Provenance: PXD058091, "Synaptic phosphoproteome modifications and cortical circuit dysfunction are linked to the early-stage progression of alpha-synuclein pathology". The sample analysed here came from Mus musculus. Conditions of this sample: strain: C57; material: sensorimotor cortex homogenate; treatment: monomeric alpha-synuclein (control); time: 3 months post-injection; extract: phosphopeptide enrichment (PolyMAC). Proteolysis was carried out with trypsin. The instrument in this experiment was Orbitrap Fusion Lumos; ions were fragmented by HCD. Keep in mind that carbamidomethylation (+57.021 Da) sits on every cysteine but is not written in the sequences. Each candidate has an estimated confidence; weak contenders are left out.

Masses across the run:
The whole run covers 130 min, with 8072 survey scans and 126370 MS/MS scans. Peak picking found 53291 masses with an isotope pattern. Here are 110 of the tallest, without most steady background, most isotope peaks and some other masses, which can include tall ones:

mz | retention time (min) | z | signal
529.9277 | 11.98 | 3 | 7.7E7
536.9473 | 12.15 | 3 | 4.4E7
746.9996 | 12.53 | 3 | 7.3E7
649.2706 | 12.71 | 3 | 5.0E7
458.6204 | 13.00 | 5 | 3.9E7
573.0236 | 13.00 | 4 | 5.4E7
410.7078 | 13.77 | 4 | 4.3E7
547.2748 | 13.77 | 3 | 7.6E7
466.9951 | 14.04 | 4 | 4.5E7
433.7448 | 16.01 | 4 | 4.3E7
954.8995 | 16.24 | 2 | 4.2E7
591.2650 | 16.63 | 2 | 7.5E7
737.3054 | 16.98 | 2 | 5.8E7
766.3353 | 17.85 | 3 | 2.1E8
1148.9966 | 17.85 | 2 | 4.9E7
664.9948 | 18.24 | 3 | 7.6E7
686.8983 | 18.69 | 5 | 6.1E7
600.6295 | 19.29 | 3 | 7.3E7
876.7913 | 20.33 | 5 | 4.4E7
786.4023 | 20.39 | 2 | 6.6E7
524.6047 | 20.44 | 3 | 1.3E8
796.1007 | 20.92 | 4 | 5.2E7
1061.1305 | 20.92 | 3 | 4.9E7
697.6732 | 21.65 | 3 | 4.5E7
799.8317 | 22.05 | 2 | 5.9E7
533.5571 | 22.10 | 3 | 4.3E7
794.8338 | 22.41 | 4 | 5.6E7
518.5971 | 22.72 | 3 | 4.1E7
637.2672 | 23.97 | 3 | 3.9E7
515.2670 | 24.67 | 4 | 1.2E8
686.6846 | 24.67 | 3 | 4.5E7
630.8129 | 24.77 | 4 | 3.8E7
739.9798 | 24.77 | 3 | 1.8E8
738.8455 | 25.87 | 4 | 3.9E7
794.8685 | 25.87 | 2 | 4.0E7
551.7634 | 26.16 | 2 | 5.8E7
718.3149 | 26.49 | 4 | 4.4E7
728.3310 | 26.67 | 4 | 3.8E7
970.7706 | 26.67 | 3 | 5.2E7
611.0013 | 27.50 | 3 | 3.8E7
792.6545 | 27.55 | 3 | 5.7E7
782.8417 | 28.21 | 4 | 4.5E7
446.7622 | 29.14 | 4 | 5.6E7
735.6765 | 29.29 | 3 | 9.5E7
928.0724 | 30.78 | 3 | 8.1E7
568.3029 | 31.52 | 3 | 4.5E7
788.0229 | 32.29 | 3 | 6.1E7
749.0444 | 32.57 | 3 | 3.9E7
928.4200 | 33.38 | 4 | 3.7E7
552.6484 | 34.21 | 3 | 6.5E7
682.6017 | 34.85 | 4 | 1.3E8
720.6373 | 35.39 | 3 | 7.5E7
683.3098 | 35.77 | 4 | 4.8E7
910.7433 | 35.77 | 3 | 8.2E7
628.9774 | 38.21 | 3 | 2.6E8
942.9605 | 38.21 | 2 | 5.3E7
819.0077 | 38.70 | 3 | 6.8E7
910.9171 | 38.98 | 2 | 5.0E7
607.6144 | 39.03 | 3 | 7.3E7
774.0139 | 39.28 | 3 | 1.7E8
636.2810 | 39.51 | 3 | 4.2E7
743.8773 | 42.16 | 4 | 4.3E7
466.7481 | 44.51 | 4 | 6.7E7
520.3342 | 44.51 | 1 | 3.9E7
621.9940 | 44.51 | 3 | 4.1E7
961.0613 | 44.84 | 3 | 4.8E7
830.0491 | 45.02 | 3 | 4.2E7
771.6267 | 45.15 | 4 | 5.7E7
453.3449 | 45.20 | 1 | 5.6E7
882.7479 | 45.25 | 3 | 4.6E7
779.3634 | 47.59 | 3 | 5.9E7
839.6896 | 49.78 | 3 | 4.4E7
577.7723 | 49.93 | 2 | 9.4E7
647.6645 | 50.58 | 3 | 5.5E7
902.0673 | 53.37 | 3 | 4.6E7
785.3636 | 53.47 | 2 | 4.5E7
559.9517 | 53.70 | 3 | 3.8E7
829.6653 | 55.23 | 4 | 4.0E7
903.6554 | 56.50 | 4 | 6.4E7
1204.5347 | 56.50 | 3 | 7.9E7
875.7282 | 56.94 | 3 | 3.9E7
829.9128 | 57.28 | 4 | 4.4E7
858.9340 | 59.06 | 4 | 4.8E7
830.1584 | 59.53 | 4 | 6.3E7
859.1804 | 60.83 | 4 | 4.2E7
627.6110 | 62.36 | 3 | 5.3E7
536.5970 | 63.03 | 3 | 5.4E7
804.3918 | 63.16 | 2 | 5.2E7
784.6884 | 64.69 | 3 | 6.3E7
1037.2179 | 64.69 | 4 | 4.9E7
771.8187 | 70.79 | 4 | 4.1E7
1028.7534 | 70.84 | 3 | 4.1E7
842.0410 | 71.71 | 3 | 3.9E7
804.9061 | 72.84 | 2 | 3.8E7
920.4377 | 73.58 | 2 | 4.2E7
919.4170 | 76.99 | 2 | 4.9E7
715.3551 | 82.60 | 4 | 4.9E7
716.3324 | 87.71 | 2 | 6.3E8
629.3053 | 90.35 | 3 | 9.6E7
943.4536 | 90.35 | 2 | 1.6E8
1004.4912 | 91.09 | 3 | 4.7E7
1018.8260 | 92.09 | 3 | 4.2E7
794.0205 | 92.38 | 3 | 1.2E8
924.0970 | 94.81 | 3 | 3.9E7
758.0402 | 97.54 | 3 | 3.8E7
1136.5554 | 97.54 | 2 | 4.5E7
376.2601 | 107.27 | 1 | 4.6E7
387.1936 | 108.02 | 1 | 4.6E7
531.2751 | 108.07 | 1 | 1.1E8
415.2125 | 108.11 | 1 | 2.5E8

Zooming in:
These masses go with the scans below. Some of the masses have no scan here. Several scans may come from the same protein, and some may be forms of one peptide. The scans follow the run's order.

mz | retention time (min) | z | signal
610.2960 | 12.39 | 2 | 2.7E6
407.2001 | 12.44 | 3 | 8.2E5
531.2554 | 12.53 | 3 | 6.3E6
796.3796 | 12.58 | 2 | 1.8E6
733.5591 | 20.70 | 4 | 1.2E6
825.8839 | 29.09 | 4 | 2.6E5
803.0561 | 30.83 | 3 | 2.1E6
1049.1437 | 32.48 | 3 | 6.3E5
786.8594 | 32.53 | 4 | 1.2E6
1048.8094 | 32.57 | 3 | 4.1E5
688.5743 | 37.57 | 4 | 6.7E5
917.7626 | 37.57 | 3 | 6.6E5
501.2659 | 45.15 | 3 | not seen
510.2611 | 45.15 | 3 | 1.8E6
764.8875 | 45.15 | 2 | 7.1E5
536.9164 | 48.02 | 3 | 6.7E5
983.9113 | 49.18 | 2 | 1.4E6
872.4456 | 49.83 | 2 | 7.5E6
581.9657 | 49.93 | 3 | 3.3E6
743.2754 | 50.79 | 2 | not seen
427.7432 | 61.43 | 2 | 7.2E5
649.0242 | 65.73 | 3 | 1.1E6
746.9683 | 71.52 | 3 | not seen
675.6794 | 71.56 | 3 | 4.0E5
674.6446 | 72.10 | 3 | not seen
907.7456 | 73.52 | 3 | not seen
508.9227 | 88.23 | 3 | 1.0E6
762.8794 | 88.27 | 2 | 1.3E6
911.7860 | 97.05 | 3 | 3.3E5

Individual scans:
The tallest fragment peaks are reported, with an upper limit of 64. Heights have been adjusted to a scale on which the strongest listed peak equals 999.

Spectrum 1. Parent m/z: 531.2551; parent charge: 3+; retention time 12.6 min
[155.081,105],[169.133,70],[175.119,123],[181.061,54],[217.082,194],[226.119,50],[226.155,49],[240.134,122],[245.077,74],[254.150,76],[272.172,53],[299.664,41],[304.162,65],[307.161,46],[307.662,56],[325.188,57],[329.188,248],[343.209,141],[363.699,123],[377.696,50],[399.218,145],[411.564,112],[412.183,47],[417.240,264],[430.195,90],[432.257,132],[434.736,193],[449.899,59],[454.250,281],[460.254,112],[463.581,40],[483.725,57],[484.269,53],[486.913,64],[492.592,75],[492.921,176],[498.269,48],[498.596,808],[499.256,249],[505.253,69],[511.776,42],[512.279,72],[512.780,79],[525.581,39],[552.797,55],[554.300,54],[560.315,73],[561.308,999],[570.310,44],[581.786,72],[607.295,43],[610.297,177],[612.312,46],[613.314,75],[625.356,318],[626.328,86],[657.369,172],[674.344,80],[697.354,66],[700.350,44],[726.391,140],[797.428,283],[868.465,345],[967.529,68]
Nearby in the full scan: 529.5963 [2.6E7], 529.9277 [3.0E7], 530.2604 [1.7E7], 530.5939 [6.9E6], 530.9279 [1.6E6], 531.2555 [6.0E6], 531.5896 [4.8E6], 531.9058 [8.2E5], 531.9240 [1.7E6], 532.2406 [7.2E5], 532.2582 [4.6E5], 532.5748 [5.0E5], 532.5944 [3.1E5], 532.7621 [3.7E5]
Suggested sequence: DEKGPVAAS[Phospho]PQKER (0.99)
Annotated peaks: 175.119 = y1, 304.162 = y2, 432.257 = y3, 560.315 = y4, 657.369 = y5, 329.188 = y5(2+), 483.725 = y8(2+), 581.786 = y10(2+), 610.297 = y11(2+), 674.344 = y12(2+), 449.899 = y12(3+), 245.077 = b2, 430.195 = b4, 697.354 = b7, 726.391 = y6-98, 363.699 = y6-98(2+), 797.428 = y7-98, 399.218 = y7-98(2+), 868.465 = y8-98, 434.736 = y8-98(2+), 967.529 = y9-98, 484.269 = y9-98(2+), 561.308 = y11-98(2+), 625.356 = y12-98(2+), 412.183 = b4-18, 217.082 = a2, 498.596 = parent-98(3+), 525.581 = parent-17(3+), 155.081 = int. GP, 226.119 = int. PQ, 254.150 = int. GPV, 325.188 = int. GPVA

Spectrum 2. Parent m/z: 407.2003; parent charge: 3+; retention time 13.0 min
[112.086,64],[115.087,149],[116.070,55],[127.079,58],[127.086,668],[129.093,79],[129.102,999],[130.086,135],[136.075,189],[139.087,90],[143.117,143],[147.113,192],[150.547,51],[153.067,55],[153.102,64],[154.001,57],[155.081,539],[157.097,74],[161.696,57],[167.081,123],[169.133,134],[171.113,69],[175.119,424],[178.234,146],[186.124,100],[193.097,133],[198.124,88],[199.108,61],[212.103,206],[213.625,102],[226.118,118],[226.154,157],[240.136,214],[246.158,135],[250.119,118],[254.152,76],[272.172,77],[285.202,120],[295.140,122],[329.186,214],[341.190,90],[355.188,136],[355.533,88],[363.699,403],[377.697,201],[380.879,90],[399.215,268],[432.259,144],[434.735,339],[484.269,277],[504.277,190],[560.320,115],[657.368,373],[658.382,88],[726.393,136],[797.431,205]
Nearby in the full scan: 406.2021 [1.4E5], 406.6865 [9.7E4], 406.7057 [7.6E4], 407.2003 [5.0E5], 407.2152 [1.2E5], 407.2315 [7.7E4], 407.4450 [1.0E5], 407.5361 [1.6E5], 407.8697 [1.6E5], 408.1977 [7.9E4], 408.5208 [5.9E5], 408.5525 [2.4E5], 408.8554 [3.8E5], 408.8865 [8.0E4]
Compared with scan 1, this peptide measures about 372.16 Da lighter. Recurring here: that scan's y1, y3, y4, y5 and y5(2+).
Suggested sequence: GPVAAS[Phospho]PQKER (0.99)
Annotated peaks: 175.119 = y1, 432.259 = y3, 560.320 = y4, 657.368 = y5, 329.186 = y5(2+), 155.081 = b2, 254.152 = b3, 726.393 = y6-98, 363.699 = y6-98(2+), 797.431 = y7-98, 399.215 = y7-98(2+), 434.735 = y8-98(2+), 484.269 = y9-98(2+), 127.086 = a2, 226.154 = a3, 143.117 = int. VA-28, 171.113 = int. VA, 198.124 = int. PQ-28, 226.118 = int. PQ, 112.086 = imm(R-17)

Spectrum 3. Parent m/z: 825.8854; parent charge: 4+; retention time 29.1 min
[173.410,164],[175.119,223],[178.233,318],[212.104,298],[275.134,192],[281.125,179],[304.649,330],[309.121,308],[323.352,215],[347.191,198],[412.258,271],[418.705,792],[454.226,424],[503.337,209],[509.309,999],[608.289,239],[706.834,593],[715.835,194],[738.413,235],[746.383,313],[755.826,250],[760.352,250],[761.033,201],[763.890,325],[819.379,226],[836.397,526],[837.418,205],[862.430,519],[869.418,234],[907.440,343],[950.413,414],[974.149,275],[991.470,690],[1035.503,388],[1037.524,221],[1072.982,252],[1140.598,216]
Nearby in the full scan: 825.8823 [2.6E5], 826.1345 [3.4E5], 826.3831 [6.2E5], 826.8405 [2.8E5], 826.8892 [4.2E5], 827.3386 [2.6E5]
Suggested sequence: REHANIDAQSGSQAPNPSTTIS[Phospho]PGKS[Phospho]PPPAK (0.55) or REHANIDAQSGSQAPNPS[Phospho]TTISPGKS[Phospho]PPPAK (0.05) or REHANIDAQSGSQAPNPS[Phospho]TTIS[Phospho]PGKSPPPAK (0.05) or REHANIDAQSGSQAPNPSTT[Phospho]ISPGKS[Phospho]PPPAK (0.05) or something else (0.30)
The fragments leave the site open.
Annotated peaks for the first candidate: 412.258 = y4, 509.309 = y5, 608.289 = b5, 304.649 = b5(2+), 836.397 = b7, 418.705 = b7(2+), 907.440 = b8, 454.226 = b8(2+), 1035.503 = b9, 1140.598 = y11-98, 755.826 = y14-17(2+), 763.890 = y15-98(2+), 869.418 = y17-98(2+), 819.379 = b7-17, 212.104 = int. PN

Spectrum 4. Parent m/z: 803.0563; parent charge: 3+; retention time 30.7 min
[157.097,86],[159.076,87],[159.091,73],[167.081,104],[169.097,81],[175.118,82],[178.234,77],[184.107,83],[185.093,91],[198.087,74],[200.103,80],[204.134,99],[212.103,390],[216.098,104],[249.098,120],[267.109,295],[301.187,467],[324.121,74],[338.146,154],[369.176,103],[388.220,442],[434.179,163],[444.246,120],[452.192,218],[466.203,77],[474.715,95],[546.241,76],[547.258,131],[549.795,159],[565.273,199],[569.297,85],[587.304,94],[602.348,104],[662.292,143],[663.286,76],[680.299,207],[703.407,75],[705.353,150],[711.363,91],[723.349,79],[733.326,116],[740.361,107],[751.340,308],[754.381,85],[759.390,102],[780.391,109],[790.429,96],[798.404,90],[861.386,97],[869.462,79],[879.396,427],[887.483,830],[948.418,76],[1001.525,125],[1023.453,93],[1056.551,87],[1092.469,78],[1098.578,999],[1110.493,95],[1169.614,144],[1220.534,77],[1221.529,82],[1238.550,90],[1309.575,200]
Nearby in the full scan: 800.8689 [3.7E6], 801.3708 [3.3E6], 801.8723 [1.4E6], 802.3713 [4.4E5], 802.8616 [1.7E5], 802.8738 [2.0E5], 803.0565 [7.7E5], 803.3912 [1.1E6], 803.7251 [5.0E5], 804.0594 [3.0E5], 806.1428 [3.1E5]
Suggested sequence: EHANIDAQSGSQAPNPSTTISPGK (0.99)
Annotated peaks: 204.134 = y2, 301.187 = y3, 388.220 = y4, 602.348 = y6, 703.407 = y7, 790.429 = y8, 887.483 = y9, 444.246 = y9(2+), 1001.525 = y10, 1098.578 = y11, 549.795 = y11(2+), 1169.614 = y12, 267.109 = b2, 338.146 = b3, 452.192 = b4, 565.273 = b5, 680.299 = b6, 751.340 = b7, 879.396 = b8, 1023.453 = b10, 1110.493 = b11, 1238.550 = b12, 1309.575 = b13, 249.098 = b2-18, 434.179 = b4-18, 547.258 = b5-18, 662.292 = b6-18, 733.326 = b7-18, 861.386 = b8-18, 948.418 = b9-18, 474.715 = b9-18(2+), 1092.469 = b11-18, 1220.534 = b12-18, 157.097 = int. PS-28, 167.081 = int. PS-18, 169.097 = int. AP, 184.107 = int. PN-28, 185.093 = int. PS, 198.087 = int. QS-18, 200.103 = int. AQ, 212.103 = int. PN, 216.098 = int. QS, 587.304 = int. PSTTIS, 1221.529 = b12-18 M+1

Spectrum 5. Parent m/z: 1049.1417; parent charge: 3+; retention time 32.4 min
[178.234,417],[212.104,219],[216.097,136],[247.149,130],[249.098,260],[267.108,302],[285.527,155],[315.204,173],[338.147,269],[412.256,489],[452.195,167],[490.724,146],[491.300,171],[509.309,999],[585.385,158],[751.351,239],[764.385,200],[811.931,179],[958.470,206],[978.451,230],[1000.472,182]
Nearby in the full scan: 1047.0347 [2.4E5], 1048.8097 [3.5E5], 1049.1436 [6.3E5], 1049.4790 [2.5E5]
Suggested sequence: EHANIDAQSGSQAPNPSTTIS[Phospho]PGKS[Phospho]PPPAK selected as M+1 (0.40) or EHANIDAQS[Phospho]GSQAPNPSTTISPGKS[Phospho]PPPAK selected as M+1 (0.10) or EHANIDAQSGS[Phospho]QAPNPSTTISPGKS[Phospho]PPPAK selected as M+1 (0.05) or EHANIDAQSGSQAPNPS[Phospho]TTISPGKS[Phospho]PPPAK selected as M+1 (0.05) or something else (0.40)
The fragments leave the site open.
Annotated peaks for the first candidate: 315.204 = y3, 412.256 = y4, 509.309 = y5, 958.470 = y9, 267.108 = b2, 338.147 = b3, 452.195 = b4, 751.351 = b7, 249.098 = b2-18, 212.104 = int. PN, 216.097 = int. QS

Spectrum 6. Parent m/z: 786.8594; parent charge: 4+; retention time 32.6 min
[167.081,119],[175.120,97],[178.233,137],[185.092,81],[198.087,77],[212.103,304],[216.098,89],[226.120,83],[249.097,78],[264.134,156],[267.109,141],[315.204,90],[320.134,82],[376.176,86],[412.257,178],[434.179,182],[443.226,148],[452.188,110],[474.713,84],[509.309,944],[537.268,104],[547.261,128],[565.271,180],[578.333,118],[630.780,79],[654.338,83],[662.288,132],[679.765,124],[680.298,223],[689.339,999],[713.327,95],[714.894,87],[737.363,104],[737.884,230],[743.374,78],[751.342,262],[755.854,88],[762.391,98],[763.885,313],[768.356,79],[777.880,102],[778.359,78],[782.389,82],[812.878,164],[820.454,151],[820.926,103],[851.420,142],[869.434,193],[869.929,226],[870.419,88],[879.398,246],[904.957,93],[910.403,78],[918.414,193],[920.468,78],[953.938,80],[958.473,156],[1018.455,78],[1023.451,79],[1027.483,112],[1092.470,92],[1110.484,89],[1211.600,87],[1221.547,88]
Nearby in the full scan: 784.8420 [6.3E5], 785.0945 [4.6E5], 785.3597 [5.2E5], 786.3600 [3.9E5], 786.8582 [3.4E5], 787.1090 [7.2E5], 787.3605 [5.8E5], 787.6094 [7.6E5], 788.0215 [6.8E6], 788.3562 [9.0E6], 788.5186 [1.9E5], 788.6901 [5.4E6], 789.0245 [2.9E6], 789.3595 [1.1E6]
Against scan 4, the neutral mass is about 737.26 Da heavier. Shared peaks include scan 4's b2, b4, b5, b6, b7, b8, b10 and b11. Moved by the same mass, divided by the ion's charge: scan 4's y9(2+) to 812.878 (y15(2+) here), y11(2+) to 918.414 (y17(2+) here).
Suggested sequence: EHANIDAQSGSQAPNPSTTIS[Phospho]PGKS[Phospho]PPPAK (0.90)
Annotated peaks: 315.204 = y3, 412.257 = y4, 509.309 = y5, 958.473 = y9, 812.878 = y15(2+), 918.414 = y17(2+), 267.109 = b2, 452.188 = b4, 565.271 = b5, 680.298 = b6, 751.342 = b7, 376.176 = b7(2+), 879.398 = b8, 1023.451 = b10, 1110.484 = b11, 953.938 = b19(2+), 578.333 = y6-98, 1027.483 = y10-98, 1221.547 = y11-17, 763.885 = y15-98(2+), 869.434 = y17-98(2+), 904.957 = y18-98(2+), 249.097 = b2-18, 320.134 = b3-18, 434.179 = b4-18, 547.261 = b5-18, 662.288 = b6-18, 474.713 = b9-18(2+), 1092.470 = b11-18, 167.081 = int. PS-18, 185.092 = int. PS, 198.087 = int. QS-18, 212.103 = int. PN, 216.098 = int. QS, 869.929 = y17-98(2+) M+1

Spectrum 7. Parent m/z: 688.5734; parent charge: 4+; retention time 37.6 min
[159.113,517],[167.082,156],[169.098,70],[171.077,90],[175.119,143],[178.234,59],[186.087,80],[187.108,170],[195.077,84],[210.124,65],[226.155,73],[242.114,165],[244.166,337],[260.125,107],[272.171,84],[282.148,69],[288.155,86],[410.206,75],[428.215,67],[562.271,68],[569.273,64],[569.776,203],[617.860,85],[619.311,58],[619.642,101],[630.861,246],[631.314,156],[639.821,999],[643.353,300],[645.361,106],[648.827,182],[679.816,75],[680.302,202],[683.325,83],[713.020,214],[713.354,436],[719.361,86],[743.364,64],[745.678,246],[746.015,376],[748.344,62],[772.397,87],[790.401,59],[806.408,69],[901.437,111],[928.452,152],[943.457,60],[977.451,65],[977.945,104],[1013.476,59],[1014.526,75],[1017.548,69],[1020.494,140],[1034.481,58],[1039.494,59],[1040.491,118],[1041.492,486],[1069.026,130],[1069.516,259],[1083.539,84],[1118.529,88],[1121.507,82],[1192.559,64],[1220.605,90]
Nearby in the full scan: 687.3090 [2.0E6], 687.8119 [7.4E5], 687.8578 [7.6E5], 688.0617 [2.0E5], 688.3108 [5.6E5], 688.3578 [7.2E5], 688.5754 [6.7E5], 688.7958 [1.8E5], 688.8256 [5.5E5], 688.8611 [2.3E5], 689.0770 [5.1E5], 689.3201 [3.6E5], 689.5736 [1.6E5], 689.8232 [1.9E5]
Suggested sequence: SVTSAAPPSPATTHQHS[Phospho]LEEPSNGIR (0.98)
Annotated peaks: 175.119 = y1, 643.353 = y6, 772.397 = y7, 901.437 = y8, 1014.526 = y9, 977.451 = y17(2+), 745.678 = y20(3+), 187.108 = b2, 288.155 = b3, 1083.539 = y10-98, 1220.605 = y11-98, 743.364 = y13-98(2+), 928.452 = y17-98(2+), 1020.494 = y19-98(2+), 1069.026 = y20-98(2+), 169.098 = b2-18, 428.215 = b5-18, 159.113 = a2, 242.114 = int. TSA-18, 260.125 = int. TSA, 746.015 = y20(3+) M+1, 977.945 = y17(2+) M+1

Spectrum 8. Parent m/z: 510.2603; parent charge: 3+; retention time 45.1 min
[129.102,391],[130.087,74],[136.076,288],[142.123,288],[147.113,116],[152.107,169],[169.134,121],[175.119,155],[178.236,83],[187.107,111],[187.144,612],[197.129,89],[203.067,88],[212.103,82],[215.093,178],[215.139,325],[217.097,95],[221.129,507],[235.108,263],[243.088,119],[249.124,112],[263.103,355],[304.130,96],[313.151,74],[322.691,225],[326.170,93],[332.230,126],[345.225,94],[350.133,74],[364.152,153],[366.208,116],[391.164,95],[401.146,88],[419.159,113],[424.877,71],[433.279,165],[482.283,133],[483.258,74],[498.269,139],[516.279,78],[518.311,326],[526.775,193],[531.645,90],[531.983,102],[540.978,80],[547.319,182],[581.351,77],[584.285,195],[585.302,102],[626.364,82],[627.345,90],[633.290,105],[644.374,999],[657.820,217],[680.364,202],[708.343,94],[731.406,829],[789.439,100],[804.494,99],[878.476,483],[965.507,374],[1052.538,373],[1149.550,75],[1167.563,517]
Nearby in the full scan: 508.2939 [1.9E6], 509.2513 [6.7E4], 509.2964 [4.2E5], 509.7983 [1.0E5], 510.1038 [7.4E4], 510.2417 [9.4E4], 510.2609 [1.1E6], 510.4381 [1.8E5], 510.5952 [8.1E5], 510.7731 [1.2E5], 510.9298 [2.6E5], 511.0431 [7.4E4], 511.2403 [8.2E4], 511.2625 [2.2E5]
Suggested sequence: LTFDSSFSPNTGKK (0.99)
Annotated peaks: 147.113 = y1, 332.230 = y3, 433.279 = y4, 547.319 = y5, 644.374 = y6, 322.691 = y6(2+), 731.406 = y7, 366.208 = y7(2+), 878.476 = y8, 965.507 = y9, 483.258 = y9(2+), 1052.538 = y10, 526.775 = y10(2+), 1167.563 = y11, 584.285 = y11(2+), 657.820 = y12(2+), 708.343 = y13(2+), 215.139 = b2, 129.102 = y1-18, 130.087 = y1-17, 626.364 = y6-18, 627.345 = y6-17, 1149.550 = y11-18, 197.129 = b2-18, 633.290 = b6-18, 187.144 = a2, 203.067 = int. DS, 212.103 = int. PN, 217.097 = int. SF-18, 221.129 = int. TF-28, 235.108 = int. SF, 249.124 = int. TF, 263.103 = int. FD, 313.151 = int. PNT, 350.133 = int. FDS, 364.152 = int. TFD, 498.269 = int. PNTGK

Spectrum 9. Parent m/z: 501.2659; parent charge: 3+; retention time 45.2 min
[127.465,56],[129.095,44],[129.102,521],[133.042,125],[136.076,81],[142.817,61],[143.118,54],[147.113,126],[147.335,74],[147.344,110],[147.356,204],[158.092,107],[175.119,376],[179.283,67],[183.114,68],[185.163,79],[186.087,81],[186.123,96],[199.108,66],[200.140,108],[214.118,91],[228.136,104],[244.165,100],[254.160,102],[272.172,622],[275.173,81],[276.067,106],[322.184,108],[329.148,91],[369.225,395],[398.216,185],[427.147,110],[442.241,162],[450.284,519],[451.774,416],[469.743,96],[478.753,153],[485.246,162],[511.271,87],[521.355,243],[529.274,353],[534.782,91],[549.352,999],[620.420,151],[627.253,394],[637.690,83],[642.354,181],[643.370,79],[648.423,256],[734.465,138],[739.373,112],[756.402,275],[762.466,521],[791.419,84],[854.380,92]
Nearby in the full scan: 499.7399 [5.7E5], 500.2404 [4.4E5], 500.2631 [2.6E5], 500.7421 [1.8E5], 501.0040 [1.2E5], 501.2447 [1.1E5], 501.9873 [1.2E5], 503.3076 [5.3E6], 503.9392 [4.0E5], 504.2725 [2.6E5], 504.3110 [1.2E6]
Suggested sequence: RPPVVVNLSTS[Phospho]PR (0.80) or RPPVVVNLST[Phospho]SPR (0.05)
The fragments leave the site open.
Annotated peaks for the first candidate: 175.119 = y1, 272.172 = y2, 627.253 = y5, 854.380 = y7, 254.160 = b2, 450.284 = b4, 549.352 = b5, 648.423 = b6, 762.466 = b7, 158.092 = y1-17, 442.241 = y4-98, 529.274 = y5-98, 642.354 = y6-98, 756.402 = y7-98, 521.355 = a5, 734.465 = a7, 186.123 = int. VN-28, 200.140 = int. NL-28, 214.118 = int. VN, 228.136 = int. NL

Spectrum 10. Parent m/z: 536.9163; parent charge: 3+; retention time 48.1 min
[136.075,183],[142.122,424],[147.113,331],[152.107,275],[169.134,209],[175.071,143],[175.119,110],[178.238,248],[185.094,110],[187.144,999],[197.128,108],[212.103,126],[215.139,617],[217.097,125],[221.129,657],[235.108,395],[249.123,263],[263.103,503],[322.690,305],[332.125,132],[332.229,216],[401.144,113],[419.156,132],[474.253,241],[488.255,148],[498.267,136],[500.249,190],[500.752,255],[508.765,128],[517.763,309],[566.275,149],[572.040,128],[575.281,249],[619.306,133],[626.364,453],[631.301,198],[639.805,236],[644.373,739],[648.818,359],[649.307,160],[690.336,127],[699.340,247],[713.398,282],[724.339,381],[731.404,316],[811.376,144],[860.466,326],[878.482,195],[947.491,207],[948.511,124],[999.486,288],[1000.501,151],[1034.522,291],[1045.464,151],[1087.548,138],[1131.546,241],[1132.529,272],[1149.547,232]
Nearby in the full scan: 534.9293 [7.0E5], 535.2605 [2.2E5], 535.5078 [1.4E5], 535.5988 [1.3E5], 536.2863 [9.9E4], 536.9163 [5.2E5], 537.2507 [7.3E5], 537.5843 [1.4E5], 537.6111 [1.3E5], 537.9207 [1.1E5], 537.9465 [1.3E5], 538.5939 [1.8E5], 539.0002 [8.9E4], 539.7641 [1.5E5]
Compared with scan 8, this peptide measures about 79.97 Da heavier. Recurring here: scan 8's b2, y1, y3, y6 and y6(2+). Moved by the same mass: scan 8's y7 to 811.376, y9 to 1045.464.
Suggested sequence: LTFDSSFS[Phospho]PNTGKK (0.60) or LTFDSSFSPNT[Phospho]GKK (0.20) or LTFDSS[Phospho]FSPNTGKK (0.15)
The fragments leave the site open.
Annotated peaks for the first candidate: 147.113 = y1, 332.229 = y3, 644.373 = y6, 322.690 = y6(2+), 811.376 = y7, 1045.464 = y9, 215.139 = b2, 626.364 = y6-18, 713.398 = y7-98, 860.466 = y8-98, 947.491 = y9-98, 474.253 = y9-98(2+), 1034.522 = y10-98, 517.763 = y10-98(2+), 1149.547 = y11-98, 575.281 = y11-98(2+), 648.818 = y12-98(2+), 699.340 = y13-98(2+), 197.128 = b2-18, 187.144 = a2, 175.071 = int. SS, 212.103 = int. PN, 217.097 = int. SF-18, 221.129 = int. TF-28, 235.108 = int. SF, 249.123 = int. TF, 263.103 = int. FD, 498.267 = int. PNTGK

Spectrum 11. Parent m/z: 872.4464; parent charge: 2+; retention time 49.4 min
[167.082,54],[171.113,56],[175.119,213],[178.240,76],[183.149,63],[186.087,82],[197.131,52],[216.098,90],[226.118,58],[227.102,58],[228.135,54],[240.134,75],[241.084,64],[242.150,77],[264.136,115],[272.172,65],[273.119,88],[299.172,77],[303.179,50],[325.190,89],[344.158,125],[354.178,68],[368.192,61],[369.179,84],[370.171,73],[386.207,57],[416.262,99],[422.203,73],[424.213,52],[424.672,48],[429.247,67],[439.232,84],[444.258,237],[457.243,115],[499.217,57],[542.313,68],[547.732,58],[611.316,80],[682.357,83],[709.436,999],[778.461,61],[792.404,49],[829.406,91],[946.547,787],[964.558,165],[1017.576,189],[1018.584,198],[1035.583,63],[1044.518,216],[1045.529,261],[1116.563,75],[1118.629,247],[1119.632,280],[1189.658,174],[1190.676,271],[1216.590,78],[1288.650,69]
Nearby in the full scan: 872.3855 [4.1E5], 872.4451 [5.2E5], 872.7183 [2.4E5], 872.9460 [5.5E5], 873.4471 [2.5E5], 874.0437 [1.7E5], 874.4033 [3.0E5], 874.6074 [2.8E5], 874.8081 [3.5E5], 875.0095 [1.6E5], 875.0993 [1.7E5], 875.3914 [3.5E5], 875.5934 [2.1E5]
Suggested sequence: ASQGLATAPAS[Phospho]PPVLQR (0.99)
Annotated peaks: 175.119 = y1, 303.179 = y2, 416.262 = y3, 709.436 = y6, 1044.518 = y9, 1216.590 = y11, 344.158 = b4, 457.243 = b5, 778.461 = y7-98, 946.547 = y9-98, 1017.576 = y10-98, 1118.629 = y11-98, 1189.658 = y12-98, 439.232 = b5-18, 611.316 = b7-18, 682.357 = b8-18, 429.247 = a5, 171.113 = int. GL, 186.087 = int. QG, 216.098 = int. SQ, 240.134 = int. APA, 242.150 = int. LQ, 273.119 = int. SQG, 299.172 = int. QGL, 386.207 = int. SQGL, 1018.584 = y10-98 M+1, 1045.529 = y9 M+1, 1119.632 = y11-98 M+1

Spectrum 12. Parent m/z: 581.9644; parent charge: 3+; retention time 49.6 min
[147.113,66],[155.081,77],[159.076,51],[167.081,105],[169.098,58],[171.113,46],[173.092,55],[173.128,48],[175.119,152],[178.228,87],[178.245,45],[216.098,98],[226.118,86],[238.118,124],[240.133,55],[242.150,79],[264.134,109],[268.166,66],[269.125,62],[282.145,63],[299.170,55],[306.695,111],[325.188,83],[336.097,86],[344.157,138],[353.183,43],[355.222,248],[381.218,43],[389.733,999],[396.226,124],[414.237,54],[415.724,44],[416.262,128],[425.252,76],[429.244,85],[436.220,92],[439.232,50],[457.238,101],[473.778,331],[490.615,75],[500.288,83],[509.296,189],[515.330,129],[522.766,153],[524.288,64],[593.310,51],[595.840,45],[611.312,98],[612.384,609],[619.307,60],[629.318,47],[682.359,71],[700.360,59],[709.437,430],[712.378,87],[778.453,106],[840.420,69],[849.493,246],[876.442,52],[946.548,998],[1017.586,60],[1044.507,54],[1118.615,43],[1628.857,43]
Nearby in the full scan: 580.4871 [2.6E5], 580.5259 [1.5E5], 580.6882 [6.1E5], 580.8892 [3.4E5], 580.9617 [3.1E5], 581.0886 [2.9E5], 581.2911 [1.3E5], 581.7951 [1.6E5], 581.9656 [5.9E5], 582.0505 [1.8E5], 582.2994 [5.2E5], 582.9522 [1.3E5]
Same neutral mass as scan 11, at another charge and at about the same time. Recurring here: scan 11's b4, b5, y1, y3 and y6.
Suggested sequence: ASQGLATAPAS[Phospho]PPVLQR (0.99)
Annotated peaks: 175.119 = y1, 416.262 = y3, 515.330 = y4, 612.384 = y5, 306.695 = y5(2+), 709.437 = y6, 355.222 = y6(2+), 876.442 = y7, 522.766 = y9(2+), 159.076 = b2, 344.157 = b4, 457.238 = b5, 700.360 = b8, 778.453 = y7-98, 389.733 = y7-98(2+), 849.493 = y8-98, 425.252 = y8-98(2+), 946.548 = y9-98, 473.778 = y9-98(2+), 1017.586 = y10-98, 509.296 = y10-98(2+), 269.125 = b3-18, 439.232 = b5-18, 611.312 = b7-18, 682.359 = b8-18, 429.244 = a5, 155.081 = int. AT-18, 169.098 = int. AP, 171.113 = int. GL, 173.092 = int. AT, 216.098 = int. SQ, 240.133 = int. APA, 242.150 = int. LQ, 299.170 = int. QGL, 336.097 = int. PAS[Phospho]

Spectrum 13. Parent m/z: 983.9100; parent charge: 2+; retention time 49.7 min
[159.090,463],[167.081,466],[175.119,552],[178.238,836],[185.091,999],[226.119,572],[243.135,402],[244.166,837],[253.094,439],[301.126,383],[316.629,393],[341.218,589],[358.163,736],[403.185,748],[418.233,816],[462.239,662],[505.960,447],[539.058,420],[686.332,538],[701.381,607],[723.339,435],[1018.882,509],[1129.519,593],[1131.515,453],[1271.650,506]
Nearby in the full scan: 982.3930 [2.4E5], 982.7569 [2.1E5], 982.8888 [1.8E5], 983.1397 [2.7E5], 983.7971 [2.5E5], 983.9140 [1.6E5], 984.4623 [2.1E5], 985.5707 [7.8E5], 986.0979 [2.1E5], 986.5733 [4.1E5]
Suggested sequence: none found

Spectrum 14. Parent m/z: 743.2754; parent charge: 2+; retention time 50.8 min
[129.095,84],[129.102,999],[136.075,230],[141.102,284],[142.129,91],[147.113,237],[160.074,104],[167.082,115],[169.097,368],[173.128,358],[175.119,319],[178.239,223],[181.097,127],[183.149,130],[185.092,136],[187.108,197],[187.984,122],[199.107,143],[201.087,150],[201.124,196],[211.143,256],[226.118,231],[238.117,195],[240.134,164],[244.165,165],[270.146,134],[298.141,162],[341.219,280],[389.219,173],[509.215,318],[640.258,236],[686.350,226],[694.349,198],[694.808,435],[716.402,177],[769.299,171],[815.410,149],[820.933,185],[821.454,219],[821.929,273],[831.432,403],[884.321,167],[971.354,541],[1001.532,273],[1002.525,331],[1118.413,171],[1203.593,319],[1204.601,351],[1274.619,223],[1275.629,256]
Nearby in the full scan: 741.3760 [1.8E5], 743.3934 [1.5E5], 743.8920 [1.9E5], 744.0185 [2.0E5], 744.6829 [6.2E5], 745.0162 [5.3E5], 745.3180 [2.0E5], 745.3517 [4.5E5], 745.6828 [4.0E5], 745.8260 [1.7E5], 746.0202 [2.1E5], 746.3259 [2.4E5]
Suggested sequence: SLS[Phospho]FSDEMSSCR (0.90) or S[Phospho]LSFSDEMSSCR (0.10)
The fragments leave the site open.
Annotated peaks for the first candidate: 175.119 = y1, 509.215 = y4, 640.258 = y5, 769.299 = y6, 884.321 = y7, 971.354 = y8, 1118.413 = y9, 201.124 = b2, 270.146 = b3-98, 173.128 = a2

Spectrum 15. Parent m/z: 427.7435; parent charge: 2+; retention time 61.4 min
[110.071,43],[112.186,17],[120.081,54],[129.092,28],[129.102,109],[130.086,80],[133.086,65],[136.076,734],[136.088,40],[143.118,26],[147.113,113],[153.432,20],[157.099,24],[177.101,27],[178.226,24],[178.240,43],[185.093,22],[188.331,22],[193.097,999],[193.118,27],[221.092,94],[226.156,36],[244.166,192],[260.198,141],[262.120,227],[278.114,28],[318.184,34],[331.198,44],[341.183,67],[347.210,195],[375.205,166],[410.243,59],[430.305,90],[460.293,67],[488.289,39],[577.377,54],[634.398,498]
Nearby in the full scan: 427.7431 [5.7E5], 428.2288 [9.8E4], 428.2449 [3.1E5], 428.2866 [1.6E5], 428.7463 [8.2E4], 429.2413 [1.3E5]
Suggested sequence: GYGFGLIK (0.99)
Annotated peaks: 147.113 = y1, 260.198 = y2, 430.305 = y4, 577.377 = y5, 634.398 = y6, 221.092 = b2, 278.114 = b3, 129.102 = y1-18, 130.086 = y1-17, 193.097 = a2, 262.120 = int. GFG, 318.184 = int. FGL, 375.205 = int. GFGL, 120.081 = imm(F), 136.076 = imm(Y)

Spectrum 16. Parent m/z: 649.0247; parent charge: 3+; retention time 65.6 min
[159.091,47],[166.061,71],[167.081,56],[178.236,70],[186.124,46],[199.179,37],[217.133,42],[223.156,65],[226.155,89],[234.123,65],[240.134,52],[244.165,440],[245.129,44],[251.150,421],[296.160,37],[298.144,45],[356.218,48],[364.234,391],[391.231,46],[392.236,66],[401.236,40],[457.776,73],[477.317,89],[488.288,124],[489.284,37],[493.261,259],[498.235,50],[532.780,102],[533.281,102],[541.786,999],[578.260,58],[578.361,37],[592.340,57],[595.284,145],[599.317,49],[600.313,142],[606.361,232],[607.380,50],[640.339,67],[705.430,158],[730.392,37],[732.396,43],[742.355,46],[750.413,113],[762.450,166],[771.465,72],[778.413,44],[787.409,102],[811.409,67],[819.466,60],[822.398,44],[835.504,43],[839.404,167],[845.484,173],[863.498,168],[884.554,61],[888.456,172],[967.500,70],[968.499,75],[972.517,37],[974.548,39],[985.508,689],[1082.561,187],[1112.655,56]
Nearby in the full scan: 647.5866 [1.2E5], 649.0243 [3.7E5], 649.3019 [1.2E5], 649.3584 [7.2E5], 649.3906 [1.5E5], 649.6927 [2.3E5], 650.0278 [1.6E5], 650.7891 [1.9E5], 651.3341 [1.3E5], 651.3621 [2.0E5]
Suggested sequence: LHIIEVGTPPTGNQPFPK (0.99)
Annotated peaks: 244.165 = y2, 391.231 = y3, 488.288 = y4, 730.392 = y6, 787.409 = y7, 888.456 = y8, 985.508 = y9, 493.261 = y9(2+), 1082.561 = y10, 541.786 = y10(2+), 251.150 = b2, 364.234 = b3, 477.317 = b4, 606.361 = b5, 705.430 = b6, 762.450 = b7, 863.498 = b8, 226.155 = y2-18, 599.317 = y5-17, 967.500 = y9-18, 532.780 = y10-18(2+), 845.484 = b8-18, 223.156 = a2, 578.361 = a5, 835.504 = a8, 217.133 = int. PF-28, 245.129 = int. PF, 296.160 = int. TPP, 356.218 = int. IIE, 595.284 = int. PPTGNQ, 533.281 = y10-18(2+) M+1, 968.499 = y9-18 M+1

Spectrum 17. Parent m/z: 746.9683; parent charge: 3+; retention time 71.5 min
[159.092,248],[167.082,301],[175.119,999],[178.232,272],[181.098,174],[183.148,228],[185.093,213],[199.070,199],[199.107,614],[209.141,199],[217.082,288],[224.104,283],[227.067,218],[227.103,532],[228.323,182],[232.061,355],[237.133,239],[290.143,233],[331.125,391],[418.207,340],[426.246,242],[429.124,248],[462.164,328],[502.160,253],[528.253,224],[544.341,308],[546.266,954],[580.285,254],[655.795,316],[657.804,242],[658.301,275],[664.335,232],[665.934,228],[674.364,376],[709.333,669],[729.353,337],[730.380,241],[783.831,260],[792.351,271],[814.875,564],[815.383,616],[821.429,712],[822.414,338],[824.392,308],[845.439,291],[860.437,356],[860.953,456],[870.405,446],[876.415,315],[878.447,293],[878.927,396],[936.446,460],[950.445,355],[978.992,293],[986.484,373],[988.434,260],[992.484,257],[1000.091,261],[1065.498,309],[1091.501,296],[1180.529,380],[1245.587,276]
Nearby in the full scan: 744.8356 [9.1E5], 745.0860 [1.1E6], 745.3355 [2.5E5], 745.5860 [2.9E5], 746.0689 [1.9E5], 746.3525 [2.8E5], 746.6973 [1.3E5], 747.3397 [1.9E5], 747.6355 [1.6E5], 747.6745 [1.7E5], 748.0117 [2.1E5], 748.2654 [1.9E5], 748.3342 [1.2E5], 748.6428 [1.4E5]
Suggested sequence: DTNMIPGS[Phospho]PGS[Phospho]AELESGFNR (0.99)
Annotated peaks: 175.119 = y1, 580.285 = y5, 709.333 = y6, 822.414 = y7, 217.082 = b2, 331.125 = b3, 462.164 = b4, 1245.587 = y12-98, 783.831 = y15-98(2+), 199.070 = b2-18

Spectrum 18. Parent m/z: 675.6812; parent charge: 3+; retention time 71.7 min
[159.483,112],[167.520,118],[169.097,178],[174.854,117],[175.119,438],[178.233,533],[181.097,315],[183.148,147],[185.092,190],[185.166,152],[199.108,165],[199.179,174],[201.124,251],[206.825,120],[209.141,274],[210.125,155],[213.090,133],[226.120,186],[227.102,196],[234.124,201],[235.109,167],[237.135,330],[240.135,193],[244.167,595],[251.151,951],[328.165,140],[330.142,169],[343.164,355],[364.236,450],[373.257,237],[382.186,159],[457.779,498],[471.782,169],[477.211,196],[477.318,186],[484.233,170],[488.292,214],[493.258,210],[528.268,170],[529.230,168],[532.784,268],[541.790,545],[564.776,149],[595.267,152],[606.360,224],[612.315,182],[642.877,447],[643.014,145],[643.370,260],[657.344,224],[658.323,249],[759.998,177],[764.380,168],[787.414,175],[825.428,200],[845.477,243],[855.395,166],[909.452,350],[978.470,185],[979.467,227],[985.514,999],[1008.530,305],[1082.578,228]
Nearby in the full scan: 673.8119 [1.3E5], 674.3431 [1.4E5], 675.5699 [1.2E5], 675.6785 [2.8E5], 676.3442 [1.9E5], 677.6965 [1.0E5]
Against scan 16, the neutral mass is about 79.97 Da heavier. Shared peaks include scan 16's b5, y2, y4, y7, y9, y9(2+), y10 and y10(2+).
Suggested sequence: LHIIEVGT[Phospho]PPTGNQPFPK (0.99)
Annotated peaks: 244.167 = y2, 488.292 = y4, 787.414 = y7, 985.514 = y9, 493.258 = y9(2+), 1082.578 = y10, 541.790 = y10(2+), 251.151 = b2, 364.236 = b3, 477.318 = b4, 606.360 = b5, 532.784 = y10-18(2+), 845.477 = b8-98, 471.782 = b9-98(2+), 643.014 = parent-98(3+)

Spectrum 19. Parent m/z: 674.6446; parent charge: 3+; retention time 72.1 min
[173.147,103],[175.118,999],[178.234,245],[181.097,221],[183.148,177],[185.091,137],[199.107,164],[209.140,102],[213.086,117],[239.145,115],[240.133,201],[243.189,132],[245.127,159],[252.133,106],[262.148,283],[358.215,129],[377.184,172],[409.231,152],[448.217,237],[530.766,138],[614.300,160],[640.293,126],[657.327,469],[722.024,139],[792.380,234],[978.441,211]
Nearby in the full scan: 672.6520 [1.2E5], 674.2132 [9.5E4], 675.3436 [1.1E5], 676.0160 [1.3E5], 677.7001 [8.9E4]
Suggested sequence: HWLQLS[Phospho]PTDASNLTDSR selected as M+1 (0.85) or something else (0.15)
Annotated peaks: 175.118 = y1, 262.148 = y2, 792.380 = y7, 978.441 = y9, 245.127 = y2-17, 530.766 = b9-98(2+), 409.231 = a3, 181.097 = int. PT-18, 199.107 = int. PT

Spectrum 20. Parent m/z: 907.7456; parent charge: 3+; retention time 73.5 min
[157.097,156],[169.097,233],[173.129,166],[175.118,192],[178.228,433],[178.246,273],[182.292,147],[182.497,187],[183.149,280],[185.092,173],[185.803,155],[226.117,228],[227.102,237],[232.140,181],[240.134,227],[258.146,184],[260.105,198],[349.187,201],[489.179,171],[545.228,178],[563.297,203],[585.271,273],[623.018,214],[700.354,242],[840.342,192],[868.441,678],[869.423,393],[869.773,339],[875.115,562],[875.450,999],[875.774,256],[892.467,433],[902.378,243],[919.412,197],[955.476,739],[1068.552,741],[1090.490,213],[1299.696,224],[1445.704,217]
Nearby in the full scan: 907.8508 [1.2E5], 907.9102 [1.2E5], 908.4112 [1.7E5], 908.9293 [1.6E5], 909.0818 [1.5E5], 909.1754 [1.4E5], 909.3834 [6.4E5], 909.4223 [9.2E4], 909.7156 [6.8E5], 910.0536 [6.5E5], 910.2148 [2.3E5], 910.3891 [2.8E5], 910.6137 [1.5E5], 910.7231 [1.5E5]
Suggested sequence: SPCGSPGQS[Phospho]PPTGYSILSPAHFSGPR (0.70) or SPCGS[Phospho]PGQSPPTGYSILSPAHFSGPR (0.15) or something else (0.15)
The fragments leave the site open.
Annotated peaks for the first candidate: 175.118 = y1, 563.297 = y5, 700.354 = y6, 868.441 = y8, 955.476 = y9, 1068.552 = y10, 892.467 = y17(2+), 185.092 = b2, 489.179 = b5, 840.342 = b9-98, 157.097 = a2

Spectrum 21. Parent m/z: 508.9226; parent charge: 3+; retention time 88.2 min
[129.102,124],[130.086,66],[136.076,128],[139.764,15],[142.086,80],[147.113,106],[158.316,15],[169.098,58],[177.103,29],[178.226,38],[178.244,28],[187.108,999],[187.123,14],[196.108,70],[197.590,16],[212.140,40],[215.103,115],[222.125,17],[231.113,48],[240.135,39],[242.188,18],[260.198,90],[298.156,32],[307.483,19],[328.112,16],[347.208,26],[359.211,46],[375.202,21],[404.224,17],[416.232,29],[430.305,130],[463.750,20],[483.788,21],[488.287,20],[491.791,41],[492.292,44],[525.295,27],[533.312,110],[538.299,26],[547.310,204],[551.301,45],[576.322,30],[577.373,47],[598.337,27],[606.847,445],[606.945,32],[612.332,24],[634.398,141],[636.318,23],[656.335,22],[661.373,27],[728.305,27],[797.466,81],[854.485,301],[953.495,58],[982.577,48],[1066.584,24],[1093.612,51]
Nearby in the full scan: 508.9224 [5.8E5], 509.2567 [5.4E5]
Compared with scan 15, the neutral mass is about 670.27 Da heavier. Shared peaks include scan 15's y1, y2, y4, y5 and y6.
Suggested sequence: DVFT[Phospho]KGYGFGLIK (0.99)
Annotated peaks: 147.113 = y1, 260.198 = y2, 430.305 = y4, 577.373 = y5, 634.398 = y6, 797.466 = y7, 854.485 = y8, 982.577 = y9, 491.791 = y9(2+), 215.103 = b2, 728.305 = b6, 129.102 = y1-18, 130.086 = y1-17, 242.188 = y2-18, 533.312 = y10-98(2+), 606.847 = y11-98(2+), 187.108 = a2, 375.202 = int. GFGL, 136.076 = imm(Y), 492.292 = y9(2+) M+1

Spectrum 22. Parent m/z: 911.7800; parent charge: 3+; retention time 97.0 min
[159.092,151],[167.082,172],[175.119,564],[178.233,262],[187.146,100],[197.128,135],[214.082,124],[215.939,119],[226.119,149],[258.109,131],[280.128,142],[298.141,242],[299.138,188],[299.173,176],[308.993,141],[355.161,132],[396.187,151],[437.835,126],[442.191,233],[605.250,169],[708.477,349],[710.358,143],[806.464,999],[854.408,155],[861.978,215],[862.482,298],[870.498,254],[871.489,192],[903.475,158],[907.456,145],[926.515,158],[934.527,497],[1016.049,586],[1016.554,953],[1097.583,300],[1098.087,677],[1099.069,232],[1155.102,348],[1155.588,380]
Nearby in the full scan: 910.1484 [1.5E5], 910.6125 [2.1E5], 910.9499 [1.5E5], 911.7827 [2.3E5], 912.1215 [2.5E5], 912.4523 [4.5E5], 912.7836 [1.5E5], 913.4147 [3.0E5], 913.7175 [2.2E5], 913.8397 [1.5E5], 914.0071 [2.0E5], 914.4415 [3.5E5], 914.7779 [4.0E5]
Suggested sequence: SGS[Phospho]LDYYQQPGMYWIRPPLLIR (0.55) or S[Phospho]GSLDYYQQPGMYWIRPPLLIR (0.35)
The fragments leave the site open.
Annotated peaks for the first candidate: 175.119 = y1, 708.477 = y6, 806.464 = y13(2+), 870.498 = y14(2+), 934.527 = y15(2+), 1016.049 = y16(2+), 1097.583 = y17(2+), 1155.102 = y18(2+), 861.978 = y14-17(2+), 214.082 = b3-98, 442.191 = b5-98, 605.250 = b6-98, 226.119 = int. QP, 159.092 = imm(W), 862.482 = y14-17(2+) M+1, 1016.554 = y16(2+) M+1, 1098.087 = y17(2+) M+1

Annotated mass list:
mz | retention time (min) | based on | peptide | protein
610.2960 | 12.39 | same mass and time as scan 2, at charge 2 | GPVAAS[Phospho]PQKER | Akap5
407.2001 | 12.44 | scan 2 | GPVAAS[Phospho]PQKER | Akap5
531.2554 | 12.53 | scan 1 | DEKGPVAAS[Phospho]PQKER | Akap5
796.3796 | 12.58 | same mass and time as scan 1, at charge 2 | DEKGPVAAS[Phospho]PQKER | Akap5
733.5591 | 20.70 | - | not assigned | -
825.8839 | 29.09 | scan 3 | REHANIDAQSGSQAPNPSTTIS[Phospho]PGKS[Phospho]PPPAK (uncertain) | Sirt2, if the peptide is right
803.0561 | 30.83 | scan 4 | EHANIDAQSGSQAPNPSTTISPGK | Sirt2
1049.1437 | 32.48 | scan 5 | EHANIDAQSGSQAPNPSTTIS[Phospho]PGKS[Phospho]PPPAK selected as M+1 (only a guess) | Sirt2, if the peptide is right
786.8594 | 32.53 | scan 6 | EHANIDAQSGSQAPNPSTTIS[Phospho]PGKS[Phospho]PPPAK | Sirt2
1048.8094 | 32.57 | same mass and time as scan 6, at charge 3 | EHANIDAQSGSQAPNPSTTIS[Phospho]PGKS[Phospho]PPPAK | Sirt2
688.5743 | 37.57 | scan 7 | SVTSAAPPSPATTHQHS[Phospho]LEEPSNGIR | Akap5
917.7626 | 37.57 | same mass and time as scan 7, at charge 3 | SVTSAAPPSPATTHQHS[Phospho]LEEPSNGIR | Akap5
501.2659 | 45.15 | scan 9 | RPPVVVNLSTS[Phospho]PR (site uncertain) | Ajm1
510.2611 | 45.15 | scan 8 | LTFDSSFSPNTGKK | Vdac1
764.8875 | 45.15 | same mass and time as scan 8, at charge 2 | LTFDSSFSPNTGKK | Vdac1
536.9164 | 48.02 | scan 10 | LTFDSSFS[Phospho]PNTGKK (site uncertain) | Vdac1
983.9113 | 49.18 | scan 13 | not assigned | -
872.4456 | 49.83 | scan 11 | ASQGLATAPAS[Phospho]PPVLQR | Ajm1
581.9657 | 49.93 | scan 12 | ASQGLATAPAS[Phospho]PPVLQR | Ajm1
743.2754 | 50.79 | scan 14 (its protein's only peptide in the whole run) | SLS[Phospho]FSDEMSSCR (site uncertain) | Fam53b (rests on one peptide)
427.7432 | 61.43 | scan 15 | GYGFGLIK | Vdac1
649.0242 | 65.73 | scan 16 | LHIIEVGTPPTGNQPFPK | Cltc
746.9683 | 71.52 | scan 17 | DTNMIPGS[Phospho]PGS[Phospho]AELESGFNR | Kcnh2
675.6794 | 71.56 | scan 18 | LHIIEVGT[Phospho]PPTGNQPFPK | Cltc
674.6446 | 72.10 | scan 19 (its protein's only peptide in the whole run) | HWLQLS[Phospho]PTDASNLTDSR selected as M+1 | Ralgapa2 (rests on one peptide)
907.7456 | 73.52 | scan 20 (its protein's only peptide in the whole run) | SPCGSPGQS[Phospho]PPTGYSILSPAHFSGPR (site uncertain) | Heca (rests on one peptide)
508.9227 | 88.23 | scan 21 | DVFT[Phospho]KGYGFGLIK | Vdac1
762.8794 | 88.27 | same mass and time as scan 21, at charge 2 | DVFT[Phospho]KGYGFGLIK | Vdac1
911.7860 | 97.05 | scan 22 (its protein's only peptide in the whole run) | SGS[Phospho]LDYYQQPGMYWIRPPLLIR (site uncertain) | Dclk1 (rests on one peptide)

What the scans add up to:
- Scans 1, 2 and 7: 3 peptides of A-kinase anchor protein 5 (Akap5, D3YVF0). These scans cover residues 14-27 and 254-279 of its 745 residues.
- Scans 4 and 6: 2 peptides of NAD-dependent protein deacetylase sirtuin-2 (Sirt2, Q8VDQ8). These scans cover residues 348-377 of its 389 residues. Scans 3 and 5 may belong here too.
- Scans 8, 10, 15 and 21: 3 peptides of Non-selective voltage-gated ion channel VDAC1 (Vdac1, Q60932). These scans cover residues 29-41 and 110-123 of its 296 residues.
- Scans 9, 11 and 12: 2 peptides of Apical junction component 1 homolog (Ajm1, A2AJA9). These scans cover residues 99-115 and 489-501 of its 974 residues.